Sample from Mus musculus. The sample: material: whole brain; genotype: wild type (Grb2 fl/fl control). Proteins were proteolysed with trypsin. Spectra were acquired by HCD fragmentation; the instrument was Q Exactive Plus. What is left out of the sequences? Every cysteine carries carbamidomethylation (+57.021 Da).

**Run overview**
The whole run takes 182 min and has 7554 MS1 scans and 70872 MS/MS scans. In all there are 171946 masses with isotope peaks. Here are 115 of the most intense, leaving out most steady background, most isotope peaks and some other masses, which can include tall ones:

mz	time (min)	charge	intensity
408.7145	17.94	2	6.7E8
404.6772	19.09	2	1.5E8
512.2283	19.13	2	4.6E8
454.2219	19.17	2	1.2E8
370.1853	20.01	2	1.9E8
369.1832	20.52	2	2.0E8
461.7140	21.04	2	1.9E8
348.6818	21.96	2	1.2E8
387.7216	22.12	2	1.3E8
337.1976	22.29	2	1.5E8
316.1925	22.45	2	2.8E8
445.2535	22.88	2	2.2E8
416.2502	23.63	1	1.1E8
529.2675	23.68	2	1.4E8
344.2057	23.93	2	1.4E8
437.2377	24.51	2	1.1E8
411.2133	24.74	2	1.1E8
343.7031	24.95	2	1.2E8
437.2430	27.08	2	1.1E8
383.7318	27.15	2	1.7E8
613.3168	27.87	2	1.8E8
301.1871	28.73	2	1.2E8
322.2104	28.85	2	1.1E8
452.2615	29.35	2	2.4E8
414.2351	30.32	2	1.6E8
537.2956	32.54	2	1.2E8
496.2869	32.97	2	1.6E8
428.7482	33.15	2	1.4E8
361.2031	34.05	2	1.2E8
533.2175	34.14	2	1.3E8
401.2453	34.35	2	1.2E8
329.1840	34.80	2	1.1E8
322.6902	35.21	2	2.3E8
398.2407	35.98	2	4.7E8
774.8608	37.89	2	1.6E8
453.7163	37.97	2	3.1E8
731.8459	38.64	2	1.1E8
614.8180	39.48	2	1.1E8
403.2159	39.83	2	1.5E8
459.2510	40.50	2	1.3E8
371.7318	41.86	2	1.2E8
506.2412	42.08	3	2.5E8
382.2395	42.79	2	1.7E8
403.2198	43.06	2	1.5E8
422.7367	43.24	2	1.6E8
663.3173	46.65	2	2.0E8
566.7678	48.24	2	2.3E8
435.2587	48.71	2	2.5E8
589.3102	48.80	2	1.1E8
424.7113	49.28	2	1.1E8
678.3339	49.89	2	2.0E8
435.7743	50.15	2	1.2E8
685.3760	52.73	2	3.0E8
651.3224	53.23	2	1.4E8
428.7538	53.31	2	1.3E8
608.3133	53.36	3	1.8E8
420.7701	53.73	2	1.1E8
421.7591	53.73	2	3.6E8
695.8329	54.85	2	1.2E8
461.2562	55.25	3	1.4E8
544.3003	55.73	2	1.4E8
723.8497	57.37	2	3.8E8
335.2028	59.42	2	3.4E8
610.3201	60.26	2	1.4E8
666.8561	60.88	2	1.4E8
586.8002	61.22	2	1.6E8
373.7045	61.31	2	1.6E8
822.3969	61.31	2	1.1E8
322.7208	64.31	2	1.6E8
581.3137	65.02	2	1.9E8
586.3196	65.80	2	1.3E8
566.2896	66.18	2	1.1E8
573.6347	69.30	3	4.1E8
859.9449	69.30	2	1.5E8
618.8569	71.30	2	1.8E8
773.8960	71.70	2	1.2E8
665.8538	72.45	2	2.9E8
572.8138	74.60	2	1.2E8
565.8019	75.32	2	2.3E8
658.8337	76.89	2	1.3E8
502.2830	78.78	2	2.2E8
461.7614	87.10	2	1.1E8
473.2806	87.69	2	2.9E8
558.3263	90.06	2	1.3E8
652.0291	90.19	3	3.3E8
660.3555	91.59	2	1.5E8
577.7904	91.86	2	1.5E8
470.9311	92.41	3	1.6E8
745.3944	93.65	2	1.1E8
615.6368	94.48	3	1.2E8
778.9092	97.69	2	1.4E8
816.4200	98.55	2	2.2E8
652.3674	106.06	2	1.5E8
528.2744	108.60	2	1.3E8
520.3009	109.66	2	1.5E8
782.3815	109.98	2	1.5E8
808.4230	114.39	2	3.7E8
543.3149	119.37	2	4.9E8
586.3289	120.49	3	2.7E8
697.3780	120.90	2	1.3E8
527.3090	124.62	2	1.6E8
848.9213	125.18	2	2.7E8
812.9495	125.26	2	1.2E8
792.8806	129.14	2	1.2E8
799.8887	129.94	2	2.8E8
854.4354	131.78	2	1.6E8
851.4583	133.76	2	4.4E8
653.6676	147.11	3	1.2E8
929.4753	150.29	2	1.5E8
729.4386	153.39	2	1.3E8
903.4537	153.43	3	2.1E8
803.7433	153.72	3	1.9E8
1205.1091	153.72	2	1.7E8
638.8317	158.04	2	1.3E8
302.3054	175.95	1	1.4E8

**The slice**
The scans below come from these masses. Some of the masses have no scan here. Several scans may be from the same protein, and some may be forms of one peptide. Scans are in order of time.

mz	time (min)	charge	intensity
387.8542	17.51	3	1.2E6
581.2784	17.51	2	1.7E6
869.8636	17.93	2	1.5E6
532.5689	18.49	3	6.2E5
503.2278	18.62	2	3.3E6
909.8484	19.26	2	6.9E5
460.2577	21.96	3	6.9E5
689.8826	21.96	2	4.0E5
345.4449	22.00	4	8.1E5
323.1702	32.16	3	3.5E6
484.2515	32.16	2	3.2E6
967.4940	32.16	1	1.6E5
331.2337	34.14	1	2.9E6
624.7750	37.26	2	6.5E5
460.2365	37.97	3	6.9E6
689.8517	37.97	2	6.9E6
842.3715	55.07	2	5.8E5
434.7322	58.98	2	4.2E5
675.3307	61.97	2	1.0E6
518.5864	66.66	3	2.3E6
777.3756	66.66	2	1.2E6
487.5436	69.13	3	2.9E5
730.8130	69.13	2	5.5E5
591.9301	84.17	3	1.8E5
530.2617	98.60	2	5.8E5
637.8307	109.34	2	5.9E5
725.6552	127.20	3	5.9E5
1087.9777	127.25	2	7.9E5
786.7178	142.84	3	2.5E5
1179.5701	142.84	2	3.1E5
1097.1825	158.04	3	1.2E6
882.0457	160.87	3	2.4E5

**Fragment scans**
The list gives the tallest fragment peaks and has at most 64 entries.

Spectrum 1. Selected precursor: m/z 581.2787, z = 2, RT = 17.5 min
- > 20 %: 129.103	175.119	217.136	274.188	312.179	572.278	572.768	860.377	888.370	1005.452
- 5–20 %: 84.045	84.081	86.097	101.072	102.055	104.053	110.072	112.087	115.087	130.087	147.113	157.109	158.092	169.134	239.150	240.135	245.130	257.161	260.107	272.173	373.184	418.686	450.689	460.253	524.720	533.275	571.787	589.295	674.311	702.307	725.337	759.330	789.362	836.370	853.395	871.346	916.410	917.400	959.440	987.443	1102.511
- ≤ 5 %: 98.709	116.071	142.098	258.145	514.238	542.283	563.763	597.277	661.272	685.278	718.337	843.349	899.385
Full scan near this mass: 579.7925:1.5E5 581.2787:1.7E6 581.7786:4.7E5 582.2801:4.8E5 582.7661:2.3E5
ID: RSEAEEGEVR - near certain
Peak identities:
274.19	y(2)+
888.37	b(8)+
572.77	parent-NH3++
175.12	y(1)+
572.28	parent-H2O++
1005.45	y(9)+
860.38	a(8)+
702.31	b(6)+
460.25	y(4)+
871.35	b(8)-NH3+
257.16	y(2)-NH3+
158.09	y(1)-NH3+
589.30	y(5)+
759.33	b(7)+
987.44	b(9)+
102.06	imm(E)
157.11	y(1)-H2O+
373.18	b(3)+
84.05	imm(E-H2O)
112.09	imm(R-NH3)
959.44	a(9)+
674.31	a(6)+
685.28	b(6)-NH3+
718.34	y(6)+

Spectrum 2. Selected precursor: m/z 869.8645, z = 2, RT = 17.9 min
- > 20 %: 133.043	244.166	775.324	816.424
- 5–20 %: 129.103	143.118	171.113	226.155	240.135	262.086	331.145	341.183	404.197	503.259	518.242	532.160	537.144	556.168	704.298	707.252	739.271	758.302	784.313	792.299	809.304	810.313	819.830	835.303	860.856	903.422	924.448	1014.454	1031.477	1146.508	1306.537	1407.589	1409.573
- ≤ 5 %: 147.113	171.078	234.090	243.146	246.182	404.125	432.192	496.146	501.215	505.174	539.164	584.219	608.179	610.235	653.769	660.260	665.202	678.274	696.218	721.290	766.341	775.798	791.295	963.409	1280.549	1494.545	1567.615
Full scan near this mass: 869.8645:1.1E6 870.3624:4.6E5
ID: VACTCDQKPCNCPK via the M+1 peak - very likely
Peak identities:
775.32	y(6)+
244.17	y(2)+
133.04	imm(C(cam))
784.31	y(12)++
903.42	y(7)+
331.15	b(3)+
1031.48	y(8)+
739.27	b(12)-NH3++
1306.54	y(10)+
1146.51	y(9)+
819.83	y(13)++
1014.45	y(8)-NH3+
1407.59	y(11)+
404.20	y(3)+
537.14	CTCD internal
171.11	b(2)+
129.10	y(1)-H2O+
860.86	parent-NH3++
704.30	y(11)++
758.30	y(6)-NH3+
518.24	y(4)+
707.25	b(6)+
262.09	CT internal
143.12	a(2)+
226.16	y(2)-H2O+
835.30	b(7)+
147.11	y(1)+
678.27	y(5)+
505.17	TCDQ internal
653.77	y(10)++
404.13	CDQ internal
963.41	b(8)+
775.80	y(12)-NH3++
432.19	b(4)+
1567.62	y(12)+
501.22	y(4)-NH3+
234.09	CT-CO internal

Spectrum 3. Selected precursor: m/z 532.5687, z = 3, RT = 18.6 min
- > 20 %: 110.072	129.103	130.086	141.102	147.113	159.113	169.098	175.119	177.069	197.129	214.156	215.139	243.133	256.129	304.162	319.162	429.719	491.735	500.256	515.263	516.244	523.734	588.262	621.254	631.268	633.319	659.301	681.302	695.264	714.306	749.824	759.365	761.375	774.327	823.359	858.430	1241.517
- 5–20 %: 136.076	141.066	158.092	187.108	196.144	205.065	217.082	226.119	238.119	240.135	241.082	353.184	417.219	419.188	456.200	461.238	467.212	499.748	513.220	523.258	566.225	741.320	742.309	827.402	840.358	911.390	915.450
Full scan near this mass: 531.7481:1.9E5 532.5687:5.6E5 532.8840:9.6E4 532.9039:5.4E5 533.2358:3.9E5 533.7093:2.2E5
ID: PASVSENHDAGPDGDK - near certain
Peak identities:
129.10	y(1)-H2O+
141.10	a(2)+
319.16	y(3)+
147.11	y(1)+
169.10	b(2)+
110.07	imm(H)
659.30	y(7)+
774.33	y(8)+
130.09	y(1)-NH3+
621.25	y(12)++
714.31	y(14)++
588.26	y(6)+
749.82	y(15)++
256.13	b(3)+
911.39	y(9)+
456.20	y(9)++
226.12	AGP internal
238.12	b(3)-H2O+
513.22	y(10)++

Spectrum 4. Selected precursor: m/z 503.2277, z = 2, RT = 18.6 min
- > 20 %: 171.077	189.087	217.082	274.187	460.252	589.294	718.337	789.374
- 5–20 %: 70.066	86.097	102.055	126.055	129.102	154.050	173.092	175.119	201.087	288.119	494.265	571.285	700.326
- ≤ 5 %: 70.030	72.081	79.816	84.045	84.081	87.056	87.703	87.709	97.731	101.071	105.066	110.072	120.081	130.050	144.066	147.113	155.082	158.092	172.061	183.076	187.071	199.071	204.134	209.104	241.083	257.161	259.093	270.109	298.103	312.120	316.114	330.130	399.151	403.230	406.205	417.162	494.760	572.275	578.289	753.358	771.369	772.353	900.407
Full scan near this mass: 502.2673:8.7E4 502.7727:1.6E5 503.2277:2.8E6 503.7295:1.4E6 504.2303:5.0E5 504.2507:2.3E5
Compared with scan 1, the neutral mass is about 156.10 Da lighter. Shared peaks include scan 1's y(1)+, y(2)+, y(4)+, y(5)+ and y(6)+. Shifted by that mass: that scan's b(3)+ to 217.08 (b(2)+ here).
ID: SEAEEGEVR - near certain
Peak identities:
789.37	y(7)+
189.09	a(2)+
217.08	b(2)+
589.29	y(5)+
718.34	y(6)+
460.25	y(4)+
274.19	y(2)+
175.12	y(1)+
288.12	b(3)+
201.09	EA internal
102.06	imm(E)
173.09	EA-CO internal
700.33	y(6)-H2O+
571.29	y(5)-H2O+
84.05	imm(E-H2O)
270.11	b(3)-H2O+
72.08	imm(V)
199.07	b(2)-H2O+
257.16	y(2)-NH3+
417.16	b(4)+
183.08	EA-H2O internal
900.41	y(8)-H2O+
330.13	EAE internal
403.23	y(3)+
187.07	EG internal
241.08	EE-H2O internal
158.09	y(1)-NH3+
772.35	y(7)-NH3+
771.37	y(7)-H2O+
312.12	EAE-H2O internal
298.10	EEG-H2O internal
259.09	EE internal
316.11	EEG internal
399.15	b(4)-H2O+

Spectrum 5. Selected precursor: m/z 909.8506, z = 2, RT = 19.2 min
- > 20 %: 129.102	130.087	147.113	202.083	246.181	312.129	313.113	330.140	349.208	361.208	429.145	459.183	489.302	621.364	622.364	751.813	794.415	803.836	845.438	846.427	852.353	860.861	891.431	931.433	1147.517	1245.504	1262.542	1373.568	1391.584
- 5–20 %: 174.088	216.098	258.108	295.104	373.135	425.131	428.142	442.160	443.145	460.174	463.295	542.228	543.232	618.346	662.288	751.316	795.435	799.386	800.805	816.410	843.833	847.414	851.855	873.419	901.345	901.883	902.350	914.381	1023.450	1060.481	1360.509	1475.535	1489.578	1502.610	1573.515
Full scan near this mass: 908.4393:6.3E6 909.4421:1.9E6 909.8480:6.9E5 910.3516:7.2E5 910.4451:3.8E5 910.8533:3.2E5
ID: NSQEDSEDS(+79.97)EEKDVK - near certain
Peak identities:
246.18	y(2)+
860.86	parent-H3PO4++
147.11	y(1)+
1262.54	y(11)-H3PO4+
1147.52	y(10)-H3PO4+
1391.58	y(12)-H3PO4+
330.14	b(3)+
129.10	y(1)-H2O+
361.21	y(3)+
931.43	y(8)-H3PO4+
130.09	y(1)-NH3+
489.30	y(4)+
312.13	b(3)-H2O+
459.18	b(4)+
803.84	y(14)-H3PO4++
202.08	b(2)+
313.11	b(3)-NH3+
1475.54	b(13)-H3PO4+
618.35	y(5)+
1360.51	y(11)+
258.11	QE internal
174.09	a(2)+
816.41	y(7)-H3PO4+
216.10	SQ internal
914.38	y(7)+
800.81	y(13)-NH3++
1060.48	y(9)-H3PO4+
373.14	QED internal
1573.52	b(13)+
442.16	b(4)-NH3+

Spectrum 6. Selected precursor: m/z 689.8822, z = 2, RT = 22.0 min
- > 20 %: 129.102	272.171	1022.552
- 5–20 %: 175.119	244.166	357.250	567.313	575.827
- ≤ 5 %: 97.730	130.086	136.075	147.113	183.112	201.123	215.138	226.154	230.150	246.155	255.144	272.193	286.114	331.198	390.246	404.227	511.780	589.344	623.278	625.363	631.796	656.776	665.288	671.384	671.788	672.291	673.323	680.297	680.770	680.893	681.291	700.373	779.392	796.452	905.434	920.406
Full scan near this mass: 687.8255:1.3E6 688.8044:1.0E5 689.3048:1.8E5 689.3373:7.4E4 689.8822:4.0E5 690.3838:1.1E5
ID: EVKPETKPPEPK - near certain
Peak identities:
129.10	y(1)-H2O+
1022.55	y(9)+
567.31	y(5)+
244.17	y(2)+
575.83	y(10)++
147.11	y(1)+
511.78	y(9)++
201.12	a(2)+
130.09	y(1)-NH3+
226.15	y(2)-H2O+
625.36	y(11)++
796.45	y(7)+

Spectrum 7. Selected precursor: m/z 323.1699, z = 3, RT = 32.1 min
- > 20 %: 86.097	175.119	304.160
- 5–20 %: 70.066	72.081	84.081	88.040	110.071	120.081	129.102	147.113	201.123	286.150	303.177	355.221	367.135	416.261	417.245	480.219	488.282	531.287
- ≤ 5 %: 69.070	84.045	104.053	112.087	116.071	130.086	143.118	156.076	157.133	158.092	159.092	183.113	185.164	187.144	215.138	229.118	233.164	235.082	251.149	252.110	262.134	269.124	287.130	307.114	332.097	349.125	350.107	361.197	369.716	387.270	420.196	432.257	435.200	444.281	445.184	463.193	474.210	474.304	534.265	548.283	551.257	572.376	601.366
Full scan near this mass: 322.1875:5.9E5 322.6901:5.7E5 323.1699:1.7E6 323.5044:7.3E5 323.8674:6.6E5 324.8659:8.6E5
ID: DNHLAIER - near certain
Peak identities:
86.10	imm(L/I)
175.12	y(1)+
304.16	y(2)+
110.07	imm(H)
417.25	y(3)+
367.14	b(3)+
88.04	a(1)+
286.15	y(2)-H2O+
488.28	y(4)+
480.22	b(4)+
349.13	b(3)-H2O+
251.15	HL internal
158.09	y(1)-NH3+
350.11	b(3)-NH3+
601.37	y(5)+
551.26	b(5)+
463.19	b(4)-NH3+
84.05	imm(E-H2O)
252.11	NH internal
112.09	imm(R-NH3)
369.72	y(6)++

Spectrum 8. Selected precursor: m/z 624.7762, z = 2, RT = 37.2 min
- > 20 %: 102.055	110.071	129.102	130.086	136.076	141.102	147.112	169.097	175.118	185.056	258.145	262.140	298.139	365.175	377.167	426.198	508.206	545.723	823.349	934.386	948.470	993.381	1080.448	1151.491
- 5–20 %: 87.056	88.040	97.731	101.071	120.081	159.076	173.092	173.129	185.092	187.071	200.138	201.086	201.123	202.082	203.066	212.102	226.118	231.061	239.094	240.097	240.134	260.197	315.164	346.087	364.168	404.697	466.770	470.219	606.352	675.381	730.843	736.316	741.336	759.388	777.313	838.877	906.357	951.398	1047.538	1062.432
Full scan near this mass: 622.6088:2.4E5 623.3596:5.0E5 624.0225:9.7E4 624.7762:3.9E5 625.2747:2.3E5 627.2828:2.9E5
ID: PAEQSLDMDDK - near certain
Peak identities:
141.10	a(2)+
169.10	b(2)+
129.10	y(1)-H2O+
147.11	y(1)+
262.14	y(2)+
823.35	y(7)+
298.14	b(3)+
508.21	y(4)+
1080.45	y(9)+
1151.49	y(10)+
130.09	y(1)-NH3+
934.39	y(8)-NH3+
426.20	b(4)+
102.06	imm(E)
377.17	y(3)+
203.07	DD-CO internal
1062.43	y(9)-H2O+
101.07	imm(Q)
736.32	y(6)+
231.06	DD internal
951.40	y(8)+
173.13	SL-CO internal
201.12	SL internal
173.09	AE-CO internal
741.34	b(7)+
88.04	imm(D)
201.09	AE internal

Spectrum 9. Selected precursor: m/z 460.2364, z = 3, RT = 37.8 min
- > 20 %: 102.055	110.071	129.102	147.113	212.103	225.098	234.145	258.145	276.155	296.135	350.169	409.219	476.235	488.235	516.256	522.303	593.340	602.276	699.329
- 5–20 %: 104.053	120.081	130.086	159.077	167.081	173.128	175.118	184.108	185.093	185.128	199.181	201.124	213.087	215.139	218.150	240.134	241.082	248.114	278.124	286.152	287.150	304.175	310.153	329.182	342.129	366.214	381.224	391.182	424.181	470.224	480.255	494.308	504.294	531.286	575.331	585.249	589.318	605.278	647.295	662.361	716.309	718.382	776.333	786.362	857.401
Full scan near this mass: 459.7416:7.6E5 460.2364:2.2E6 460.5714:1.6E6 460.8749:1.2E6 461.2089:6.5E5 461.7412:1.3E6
ID: HSAILASPNPDEK - near certain
Peak identities:
488.24	y(4)+
409.22	b(4)+
522.30	b(5)+
276.16	y(2)+
699.33	y(6)+
258.15	y(2)-H2O+
110.07	imm(H)
129.10	y(1)-H2O+
212.10	PN internal
147.11	y(1)+
296.14	b(3)+
593.34	b(6)+
225.10	b(2)+
350.17	y(6)++
602.28	y(5)+
102.06	imm(E)
381.22	a(4)+
342.13	PDE internal
213.09	PD internal
130.09	y(1)-NH3+
786.36	y(7)+
424.18	PNPD internal
167.08	SP-H2O internal
494.31	a(5)+
470.22	y(4)-H2O+
504.29	b(5)-H2O+
662.36	b(7)-H2O+
575.33	b(6)-H2O+
585.25	y(5)-NH3+
184.11	PN-CO internal
185.13	AI internal
278.12	b(3)-H2O+
391.18	y(3)+
857.40	y(8)+
185.09	SP internal
159.08	SA internal

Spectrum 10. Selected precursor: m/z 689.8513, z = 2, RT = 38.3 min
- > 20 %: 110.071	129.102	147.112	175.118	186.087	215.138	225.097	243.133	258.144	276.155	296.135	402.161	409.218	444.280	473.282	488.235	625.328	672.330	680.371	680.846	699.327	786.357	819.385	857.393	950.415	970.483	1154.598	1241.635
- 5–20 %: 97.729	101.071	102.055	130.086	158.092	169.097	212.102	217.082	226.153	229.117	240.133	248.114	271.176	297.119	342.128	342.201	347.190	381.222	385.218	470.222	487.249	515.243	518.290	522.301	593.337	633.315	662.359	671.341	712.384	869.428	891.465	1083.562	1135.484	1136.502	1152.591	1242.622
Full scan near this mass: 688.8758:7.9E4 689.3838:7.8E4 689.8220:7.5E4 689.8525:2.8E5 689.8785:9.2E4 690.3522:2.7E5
The same neutral mass as scan 9, at another charge. Shared peaks include that scan's b(5)+, b(6)+, y(1)+, y(2)+, y(4)+, y(6)+, y(7)+ and y(8)+.
ID: HSAILASPNPDEK - near certain
Peak identities:
110.07	imm(H)
225.10	b(2)+
129.10	y(1)-H2O+
488.24	y(4)+
699.33	y(6)+
147.11	y(1)+
276.16	y(2)+
680.85	parent-H2O++
409.22	b(4)+
1154.60	y(11)+
970.48	y(9)+
857.39	y(8)+
258.14	y(2)-H2O+
296.14	b(3)+
786.36	y(7)+
680.37	b(7)+
1241.64	y(12)+
522.30	b(5)+
130.09	y(1)-NH3+
1083.56	y(10)+
593.34	b(6)+
381.22	a(4)+
102.06	imm(E)
662.36	b(7)-H2O+
470.22	y(4)-H2O+
891.47	b(9)+
342.13	PDE internal
212.10	PN internal

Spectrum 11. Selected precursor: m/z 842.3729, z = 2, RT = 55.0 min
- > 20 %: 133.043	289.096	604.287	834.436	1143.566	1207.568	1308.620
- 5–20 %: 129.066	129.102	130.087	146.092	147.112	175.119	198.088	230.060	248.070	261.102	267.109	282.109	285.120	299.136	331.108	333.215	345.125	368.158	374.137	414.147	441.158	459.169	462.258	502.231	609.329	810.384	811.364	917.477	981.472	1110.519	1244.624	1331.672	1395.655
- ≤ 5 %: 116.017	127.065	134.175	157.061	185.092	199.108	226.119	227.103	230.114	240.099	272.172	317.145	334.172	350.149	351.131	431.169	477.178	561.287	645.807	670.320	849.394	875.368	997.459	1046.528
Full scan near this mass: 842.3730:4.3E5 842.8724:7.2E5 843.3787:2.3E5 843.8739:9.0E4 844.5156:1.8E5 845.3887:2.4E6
ID: GACSTPEM(+15.99)PQFESVK - near certain
Peak identities:
1207.57	y(10)+
1143.57	y(10)-CH4SO+
133.04	imm(C(cam))
834.44	y(7)+
289.10	b(3)+
604.29	y(10)++
1308.62	y(11)+
147.11	y(1)+
374.14	PEM(+15.99) internal
981.47	y(8)+
333.22	y(3)+
129.07	b(2)+
502.23	PQFE internal
459.17	b(5)-H2O+
1395.66	y(12)+
462.26	y(4)+
609.33	y(5)+
261.10	a(3)+
917.48	y(8)-CH4SO+
1244.62	y(11)-CH4SO+
129.10	y(1)-H2O+
130.09	y(1)-NH3+
230.06	CS-H2O internal
1110.52	y(9)+
248.07	CS internal
227.10	PE internal
226.12	PQ internal
199.11	TP internal
477.18	b(5)+
645.81	y(11)-H2O++

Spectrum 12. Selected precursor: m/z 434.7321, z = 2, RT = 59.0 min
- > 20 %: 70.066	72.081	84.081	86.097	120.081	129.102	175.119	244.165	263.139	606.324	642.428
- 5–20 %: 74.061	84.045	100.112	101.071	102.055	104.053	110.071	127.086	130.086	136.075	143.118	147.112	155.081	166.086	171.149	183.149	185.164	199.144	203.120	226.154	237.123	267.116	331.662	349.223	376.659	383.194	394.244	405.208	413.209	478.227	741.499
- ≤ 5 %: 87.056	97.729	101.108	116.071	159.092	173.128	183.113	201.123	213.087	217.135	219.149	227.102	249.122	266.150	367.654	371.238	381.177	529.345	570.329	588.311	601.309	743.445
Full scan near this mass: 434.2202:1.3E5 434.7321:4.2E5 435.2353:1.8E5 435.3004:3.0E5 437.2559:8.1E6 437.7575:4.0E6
ID: KPPAPDPF - toss-up
Peak identities:
70.07	imm(P)
84.08	imm(K-NH3)
263.14	y(2)+
120.08	imm(F)
606.32	b(6)+
478.23	PPAPD internal
226.15	b(2)+
394.24	b(4)+
166.09	y(1)+
101.11	a(1)+
588.31	b(6)-H2O+
266.15	PPA internal
381.18	PAPD internal

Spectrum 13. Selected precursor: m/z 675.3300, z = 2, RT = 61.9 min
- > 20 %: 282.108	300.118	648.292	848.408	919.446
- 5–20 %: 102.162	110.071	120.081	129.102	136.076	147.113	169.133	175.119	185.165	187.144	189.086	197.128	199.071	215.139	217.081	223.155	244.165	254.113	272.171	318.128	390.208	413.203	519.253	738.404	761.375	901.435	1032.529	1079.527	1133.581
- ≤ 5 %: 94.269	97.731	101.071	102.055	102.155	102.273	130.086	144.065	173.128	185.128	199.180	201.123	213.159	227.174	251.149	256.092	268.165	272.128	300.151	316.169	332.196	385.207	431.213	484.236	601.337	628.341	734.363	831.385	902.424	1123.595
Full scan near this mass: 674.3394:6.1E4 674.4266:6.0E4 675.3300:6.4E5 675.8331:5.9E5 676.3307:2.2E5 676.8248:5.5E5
ID: DTTIASLEETNR - near certain
Peak identities:
919.45	y(8)+
300.12	b(3)-H2O+
848.41	y(7)+
648.29	y(5)+
761.38	y(6)+
1032.53	y(9)+
187.14	TI-CO internal
413.20	b(4)-H2O+
175.12	y(1)+
318.13	b(3)+
519.25	y(4)+
199.07	b(2)-H2O+
215.14	TI internal
390.21	y(3)+
217.08	b(2)+
189.09	a(2)+
901.44	y(8)-H2O+
1133.58	y(10)+
197.13	TI-H2O internal
484.24	b(5)-H2O+
902.42	y(8)-NH3+
431.21	b(4)+
102.06	imm(E)
185.13	IA internal
173.13	SL-CO internal
831.39	y(7)-NH3+
201.12	SL internal

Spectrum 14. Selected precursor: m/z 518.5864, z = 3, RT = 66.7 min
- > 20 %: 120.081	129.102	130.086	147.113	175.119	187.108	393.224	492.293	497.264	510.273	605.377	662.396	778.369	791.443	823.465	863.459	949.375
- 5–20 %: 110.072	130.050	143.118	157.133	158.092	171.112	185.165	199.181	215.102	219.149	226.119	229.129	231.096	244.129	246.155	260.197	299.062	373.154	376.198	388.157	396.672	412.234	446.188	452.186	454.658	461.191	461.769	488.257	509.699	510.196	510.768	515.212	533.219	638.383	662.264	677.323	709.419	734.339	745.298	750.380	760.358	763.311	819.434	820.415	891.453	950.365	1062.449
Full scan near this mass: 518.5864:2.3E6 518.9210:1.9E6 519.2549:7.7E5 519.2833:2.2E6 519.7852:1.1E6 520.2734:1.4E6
ID: DKSDSETEGLVFAR - near certain
Peak identities:
492.29	y(4)+
393.22	y(3)+
662.40	y(6)+
175.12	y(1)+
120.08	imm(F)
949.38	b(9)+
791.44	y(7)+
605.38	y(5)+
745.30	b(7)-H2O+
246.16	y(2)+
662.26	b(6)+
143.12	GL-CO internal
376.20	y(3)-NH3+
171.11	GL internal
533.22	b(5)+
229.13	y(2)-NH3+
244.13	b(2)+
763.31	b(7)+
231.10	ET internal
226.12	b(2)-H2O+
446.19	b(4)+
373.15	b(7)-H2O++
515.21	b(5)-H2O+
158.09	y(1)-NH3+
1062.45	b(10)+

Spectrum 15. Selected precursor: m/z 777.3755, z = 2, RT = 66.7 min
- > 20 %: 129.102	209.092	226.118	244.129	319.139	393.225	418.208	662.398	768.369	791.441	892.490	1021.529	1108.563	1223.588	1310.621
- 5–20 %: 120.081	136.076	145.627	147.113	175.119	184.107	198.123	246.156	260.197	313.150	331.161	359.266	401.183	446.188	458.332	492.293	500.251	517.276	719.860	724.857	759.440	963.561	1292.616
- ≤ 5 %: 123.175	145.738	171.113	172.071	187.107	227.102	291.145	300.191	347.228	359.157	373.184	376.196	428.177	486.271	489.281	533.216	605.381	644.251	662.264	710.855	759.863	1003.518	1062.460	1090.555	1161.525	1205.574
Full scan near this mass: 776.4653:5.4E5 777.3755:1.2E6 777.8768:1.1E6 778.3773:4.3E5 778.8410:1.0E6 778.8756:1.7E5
The same neutral mass as scan 14, in a different charge state and at about the same time. Recurring here: scan 14's b(10)+, y(1)+, y(2)+, y(3)+, y(4)+, y(5)+, y(6)+ and y(7)+.
ID: DKSDSETEGLVFAR - near certain
Peak identities:
1310.62	y(12)+
226.12	b(2)-H2O+
1108.56	y(10)+
892.49	y(8)+
662.40	y(6)+
1223.59	y(11)+
244.13	b(2)+
1021.53	y(9)+
393.23	y(3)+
791.44	y(7)+
768.37	parent-H2O++
446.19	b(4)+
331.16	b(3)+
492.29	y(4)+
175.12	y(1)+
120.08	imm(F)
719.86	y(13)++
313.15	b(3)-H2O+
1292.62	y(12)-H2O+
246.16	y(2)+
605.38	y(5)+
1090.56	y(10)-H2O+
662.26	b(6)+
1205.57	y(11)-H2O+
227.10	b(2)-NH3+
376.20	y(3)-NH3+
171.11	GL internal
428.18	b(4)-H2O+
1161.53	b(11)+
644.25	b(6)-H2O+
1062.46	b(10)+
710.86	y(13)-H2O++
1003.52	y(9)-H2O+
533.22	b(5)+

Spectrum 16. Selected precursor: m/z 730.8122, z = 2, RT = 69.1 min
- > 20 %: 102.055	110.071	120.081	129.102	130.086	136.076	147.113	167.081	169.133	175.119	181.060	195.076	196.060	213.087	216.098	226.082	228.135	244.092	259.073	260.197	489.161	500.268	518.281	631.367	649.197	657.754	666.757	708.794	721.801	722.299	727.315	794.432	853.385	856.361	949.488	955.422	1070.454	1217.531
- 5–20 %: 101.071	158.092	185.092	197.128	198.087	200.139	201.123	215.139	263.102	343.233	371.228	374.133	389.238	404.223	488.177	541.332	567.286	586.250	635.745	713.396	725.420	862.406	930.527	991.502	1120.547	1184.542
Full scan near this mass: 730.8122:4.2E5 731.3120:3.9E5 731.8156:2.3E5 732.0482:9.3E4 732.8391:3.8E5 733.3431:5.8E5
ID: QDFDVECYTQR - near certain
Peak identities:
856.36	y(6)+
120.08	imm(F)
175.12	y(1)+
727.32	y(5)+
722.30	parent-NH3++
721.80	parent-H2O++
136.08	imm(Y)
955.42	y(7)+
226.08	b(2)-H2O+
1070.45	y(8)+
244.09	b(2)+
489.16	b(4)-NH3+
1217.53	y(9)+
102.06	imm(E)
216.10	a(2)+
567.29	y(4)+
488.18	b(4)-H2O+
374.13	b(3)-NH3+
404.22	y(3)+
101.07	a(1)+
158.09	y(1)-NH3+

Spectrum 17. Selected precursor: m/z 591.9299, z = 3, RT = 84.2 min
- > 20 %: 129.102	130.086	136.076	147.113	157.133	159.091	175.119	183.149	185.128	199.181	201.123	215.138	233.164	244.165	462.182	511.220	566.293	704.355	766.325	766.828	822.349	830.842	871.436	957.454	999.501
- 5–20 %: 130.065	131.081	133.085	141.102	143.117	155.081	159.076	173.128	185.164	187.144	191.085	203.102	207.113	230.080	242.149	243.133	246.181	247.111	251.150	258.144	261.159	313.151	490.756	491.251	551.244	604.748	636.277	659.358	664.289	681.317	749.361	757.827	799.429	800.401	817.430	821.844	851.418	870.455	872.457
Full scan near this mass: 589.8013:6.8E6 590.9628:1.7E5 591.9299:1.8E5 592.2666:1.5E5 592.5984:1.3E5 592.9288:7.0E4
ID: IEYNVEHAVDYVER, carrying a calcium ion in place of two protons (+37.947 Da) at an undetermined site - toss-up
Peak identities:
175.12	y(1)+
136.08	imm(Y)
566.29	y(4)+
215.14	a(2)+
830.84	y(13)++
511.22	y(12)+++
766.83	y(12)++ 13C
462.18	b(7)++
766.33	y(12)++
822.35	y(13)-H2O++ 13C
681.32	y(5)+
821.84	y(13)-H2O++
243.13	b(2)+
604.75	b(10)++
851.42	y(7)+
664.29	y(5)-NH3+

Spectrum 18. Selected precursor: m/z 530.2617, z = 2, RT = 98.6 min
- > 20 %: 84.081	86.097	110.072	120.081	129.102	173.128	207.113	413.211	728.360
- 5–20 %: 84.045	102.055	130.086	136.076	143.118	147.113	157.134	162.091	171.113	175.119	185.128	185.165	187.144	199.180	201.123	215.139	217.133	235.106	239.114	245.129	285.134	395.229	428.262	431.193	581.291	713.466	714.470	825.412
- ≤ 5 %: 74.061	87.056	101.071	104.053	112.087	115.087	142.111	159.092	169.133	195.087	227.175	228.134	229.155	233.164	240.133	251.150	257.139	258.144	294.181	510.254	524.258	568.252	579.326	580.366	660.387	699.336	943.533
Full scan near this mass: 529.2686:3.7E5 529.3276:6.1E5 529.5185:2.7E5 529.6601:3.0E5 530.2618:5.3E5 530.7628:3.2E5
ID: FSPFADTFK - near certain
Peak identities:
120.08	imm(F)
413.21	y(7)++
129.10	y(1)-H2O+
207.11	a(2)+
728.36	y(6)+
84.08	imm(K-NH3)
825.41	y(7)+
147.11	y(1)+
581.29	y(5)+
130.09	y(1)-NH3+
395.23	y(3)+
235.11	b(2)+
431.19	PFAD internal
294.18	y(2)+
510.25	y(4)+
74.06	imm(T)

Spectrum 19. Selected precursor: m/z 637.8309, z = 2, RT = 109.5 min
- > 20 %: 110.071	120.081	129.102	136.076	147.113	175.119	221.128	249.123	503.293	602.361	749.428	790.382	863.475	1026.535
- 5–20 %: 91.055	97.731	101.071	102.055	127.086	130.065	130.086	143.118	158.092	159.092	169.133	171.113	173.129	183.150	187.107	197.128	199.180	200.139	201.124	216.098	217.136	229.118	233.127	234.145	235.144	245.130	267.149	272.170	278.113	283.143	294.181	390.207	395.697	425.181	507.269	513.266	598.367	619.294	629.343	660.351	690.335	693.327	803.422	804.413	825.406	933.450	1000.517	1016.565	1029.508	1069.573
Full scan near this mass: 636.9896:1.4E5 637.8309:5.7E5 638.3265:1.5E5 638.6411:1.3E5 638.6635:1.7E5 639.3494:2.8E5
ID: TFYNFVLTNR - near certain
Peak identities:
221.13	a(2)+
120.08	imm(F)
136.08	imm(Y)
1026.54	y(8)+
175.12	y(1)+
863.48	y(7)+
602.36	y(5)+
503.29	y(4)+
749.43	y(6)+
249.12	b(2)+
278.11	YN internal
390.21	y(3)+
425.18	FYN internal
216.10	TN internal
158.09	y(1)-NH3+

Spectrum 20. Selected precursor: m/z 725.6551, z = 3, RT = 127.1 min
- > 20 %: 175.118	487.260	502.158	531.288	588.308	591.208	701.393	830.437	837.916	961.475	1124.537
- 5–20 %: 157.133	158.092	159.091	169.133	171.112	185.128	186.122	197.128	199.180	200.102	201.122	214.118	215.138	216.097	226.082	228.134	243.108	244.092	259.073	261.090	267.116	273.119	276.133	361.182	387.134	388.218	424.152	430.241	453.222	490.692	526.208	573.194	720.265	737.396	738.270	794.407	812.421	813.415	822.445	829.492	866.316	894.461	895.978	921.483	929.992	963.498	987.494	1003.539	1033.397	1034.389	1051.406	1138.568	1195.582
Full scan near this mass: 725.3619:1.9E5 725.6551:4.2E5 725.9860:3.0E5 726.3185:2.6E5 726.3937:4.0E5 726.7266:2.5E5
ID: EM(+15.99)QDAFQNAYMELGGLGER - near certain
Peak identities:
588.31	y(6)+
961.48	y(9)+
701.39	y(7)+
830.44	y(8)+
1124.54	y(10)+
175.12	y(1)+
531.29	y(5)+
502.16	b(4)-H2O+
591.21	b(5)+
573.19	b(5)-H2O+
216.10	QD-CO internal
361.18	y(3)+
1051.41	b(9)+
738.27	b(6)+
228.13	LGG internal
259.07	b(2)-H2O+
261.09	ME internal
171.11	LG internal
1034.39	b(9)-NH3+
1033.40	b(9)-H2O+
387.13	b(3)-H2O+
1195.58	y(11)+
243.11	QN internal
158.09	y(1)-NH3+
244.09	QD internal
813.42	y(8)-NH3+
424.15	YME internal
812.42	y(8)-H2O+
276.13	FQ internal
720.27	b(6)-H2O+

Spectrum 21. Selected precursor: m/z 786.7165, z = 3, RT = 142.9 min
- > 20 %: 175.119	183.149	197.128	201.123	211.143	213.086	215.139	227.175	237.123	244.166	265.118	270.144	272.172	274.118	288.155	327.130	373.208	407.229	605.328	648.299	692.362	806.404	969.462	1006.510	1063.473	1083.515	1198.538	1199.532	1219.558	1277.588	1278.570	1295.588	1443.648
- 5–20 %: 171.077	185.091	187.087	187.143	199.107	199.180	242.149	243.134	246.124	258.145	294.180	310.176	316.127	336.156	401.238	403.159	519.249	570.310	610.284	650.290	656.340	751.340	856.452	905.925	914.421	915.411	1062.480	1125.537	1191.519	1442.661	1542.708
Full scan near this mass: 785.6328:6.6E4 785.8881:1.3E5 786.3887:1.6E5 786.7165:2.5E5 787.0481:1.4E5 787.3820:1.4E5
ID: TSVLLSWEFPDNYNSPTPYK - near certain
Peak identities:
1295.59	y(11)+
407.23	y(3)+
270.14	b(3)-H2O+
648.30	y(11)++
806.40	y(7)+
692.36	y(6)+
288.16	b(3)+
605.33	y(5)+
969.46	y(8)+
1278.57	y(11)-NH3+
1083.52	y(9)+
327.13	PDN internal
1199.53	y(10)+ 13C
1277.59	y(11)-H2O+
1198.54	y(10)+
401.24	b(4)+
403.16	SWE internal
310.18	y(2)+
1442.66	y(12)+
171.08	b(2)-H2O+

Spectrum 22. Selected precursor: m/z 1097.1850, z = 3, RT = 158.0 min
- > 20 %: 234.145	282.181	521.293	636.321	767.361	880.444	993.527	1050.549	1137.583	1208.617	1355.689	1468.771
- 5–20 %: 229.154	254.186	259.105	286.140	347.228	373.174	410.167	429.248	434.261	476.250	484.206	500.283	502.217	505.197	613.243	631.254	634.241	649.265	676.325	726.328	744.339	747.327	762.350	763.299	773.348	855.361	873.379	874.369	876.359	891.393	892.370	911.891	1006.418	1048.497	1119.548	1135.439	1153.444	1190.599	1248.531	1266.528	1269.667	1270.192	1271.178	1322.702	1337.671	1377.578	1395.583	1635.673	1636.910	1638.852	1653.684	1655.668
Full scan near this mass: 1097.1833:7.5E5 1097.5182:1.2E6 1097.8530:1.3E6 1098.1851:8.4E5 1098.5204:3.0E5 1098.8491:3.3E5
ID: TTTSEELEDM(+15.99)LESGNPAIFASGIIMDSSISK - near certain
Peak identities:
1355.69	y(13)+
1137.58	y(11)+
880.44	y(8)+
1050.55	y(10)+
1208.62	y(12)+
767.36	y(7)+
636.32	y(6)+
521.29	y(5)+
1468.77	y(14)+
234.15	y(2)+
282.18	PAI internal
993.53	y(9)+
1653.68	b(15)+
649.27	b(6)+
762.35	b(7)+
1395.58	b(12)+
434.26	y(4)+
744.34	b(7)-H2O+
1006.42	b(9)+
873.38	b(8)-H2O+
631.25	b(6)-H2O+
891.39	b(8)+
259.11	SGN internal
286.14	b(3)-H2O+
1266.53	b(11)+
1135.44	b(10)-H2O+
347.23	y(3)+
1635.67	b(15)-H2O+
502.22	b(5)-H2O+
373.17	b(4)-H2O+
505.20	LEDM(+15.99) internal
1337.67	y(13)-H2O+
1377.58	b(12)-H2O+
429.25	PAIF internal
1190.60	y(12)-H2O+
500.28	PAIFA internal
1248.53	b(11)-H2O+

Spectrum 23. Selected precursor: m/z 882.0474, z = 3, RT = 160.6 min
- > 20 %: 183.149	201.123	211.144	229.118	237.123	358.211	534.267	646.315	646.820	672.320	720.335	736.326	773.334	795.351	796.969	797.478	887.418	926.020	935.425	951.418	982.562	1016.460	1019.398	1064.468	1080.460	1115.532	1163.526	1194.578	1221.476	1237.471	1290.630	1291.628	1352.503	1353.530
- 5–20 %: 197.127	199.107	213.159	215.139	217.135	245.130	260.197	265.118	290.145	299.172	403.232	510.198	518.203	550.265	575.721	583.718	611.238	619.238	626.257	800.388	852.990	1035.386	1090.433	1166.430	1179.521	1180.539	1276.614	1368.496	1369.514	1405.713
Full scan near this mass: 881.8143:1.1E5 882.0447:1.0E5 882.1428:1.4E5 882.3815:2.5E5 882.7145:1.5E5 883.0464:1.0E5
ID: ELHDMFMDM(+15.99)AMLVESQGEMIDR - likely or ELHDMFM(+15.99)DMAMLVESQGEMIDR - long shot
Same sequence; the site is what is uncertain.
Peak identities for the leading candidate:
1064.47	y(9)+
935.43	y(8)+
1163.53	y(10)+
1237.47	b(10)+
1019.40	b(8)+
720.34	y(6)+
773.33	b(6)+
534.27	y(4)+
215.14	a(2)+
290.15	y(2)+
619.24	b(10)++
403.23	y(3)+
1166.43	b(9)+
510.20	b(8)++
583.72	b(9)++
1276.61	y(11)+
1368.50	b(11)+
626.26	b(5)+

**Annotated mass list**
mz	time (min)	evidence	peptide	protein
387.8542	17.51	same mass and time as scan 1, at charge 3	RSEAEEGEVR	Epb41l1
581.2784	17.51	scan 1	RSEAEEGEVR	Epb41l1
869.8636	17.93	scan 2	VACTCDQKPCNCPK via the M+1 peak	Gad2
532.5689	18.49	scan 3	PASVSENHDAGPDGDK	a variant or close relative of Epb41l1
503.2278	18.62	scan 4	SEAEEGEVR	Epb41l1
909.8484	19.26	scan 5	NSQEDSEDS(+79.97)EEKDVK	Nucks1
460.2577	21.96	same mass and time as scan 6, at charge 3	EVKPETKPPEPK	Gabra1
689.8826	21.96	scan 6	EVKPETKPPEPK	Gabra1
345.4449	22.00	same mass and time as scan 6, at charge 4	EVKPETKPPEPK	Gabra1
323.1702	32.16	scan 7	DNHLAIER	Epb41l1
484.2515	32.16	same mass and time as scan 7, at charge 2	DNHLAIER	Epb41l1
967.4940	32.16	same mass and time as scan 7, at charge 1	DNHLAIER	Epb41l1
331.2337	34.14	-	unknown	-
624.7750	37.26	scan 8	PAEQSLDMDDK	Epb41l1
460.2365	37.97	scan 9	HSAILASPNPDEK	Stx1a
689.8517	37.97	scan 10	HSAILASPNPDEK	Stx1a
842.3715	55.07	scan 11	GACSTPEM(+15.99)PQFESVK	Epb41l1
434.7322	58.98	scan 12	KPPAPDPF (uncertain)	Rock2, if the peptide is right
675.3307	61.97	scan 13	DTTIASLEETNR	Rock2
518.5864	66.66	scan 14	DKSDSETEGLVFAR	a variant or close relative of Epb41l1
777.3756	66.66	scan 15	DKSDSETEGLVFAR	a variant or close relative of Epb41l1
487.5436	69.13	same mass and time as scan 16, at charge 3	QDFDVECYTQR	Rapgef1
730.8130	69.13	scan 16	QDFDVECYTQR	Rapgef1
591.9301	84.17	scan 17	IEYNVEHAVDYVER + a calcium ion in place of two protons (+37.947 Da) (site open) (only a guess)	Stx1a, if the peptide is right
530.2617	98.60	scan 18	FSPFADTFK	Rapgef1
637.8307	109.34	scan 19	TFYNFVLTNR	Ptprs
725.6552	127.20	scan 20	EM(+15.99)QDAFQNAYMELGGLGER	Atp1a2
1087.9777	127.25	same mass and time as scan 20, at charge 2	EM(+15.99)QDAFQNAYMELGGLGER	Atp1a2
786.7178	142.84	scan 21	TSVLLSWEFPDNYNSPTPYK	Ptprs
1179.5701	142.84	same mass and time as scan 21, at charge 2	TSVLLSWEFPDNYNSPTPYK	Ptprs
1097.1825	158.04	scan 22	TTTSEELEDM(+15.99)LESGNPAIFASGIIMDSSISK	Stx1a
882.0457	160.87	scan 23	ELHDMFMDM(+15.99)AMLVESQGEMIDR (site uncertain)	Stx1a

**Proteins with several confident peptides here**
- Scans 1, 3, 4, 7, 8, 11, 14 and 15: 7 peptides of Band 4.1-like protein 1 (Epb41l1, Q9Z2H5) or of its close relatives.
- Scans 9, 10, 22 and 23: 3 peptides of Syntaxin-1A (Stx1a, O35526). These scans cover residues 58-70, 159-189 and 211-232 of its 288 residues. Scan 17 may belong here too.
- Scans 16 and 18: 2 peptides of CRK SH3-binding GNRP (Rapgef1, Q3UHC1). These scans cover residues 337-347 and 890-898 of its 1224 residues.
- Scans 19 and 21: 2 peptides of Receptor-type tyrosine-protein phosphatase S (Ptprs, B0V2N1). These scans cover residues 1023-1042 and 1068-1077 of its 1907 residues.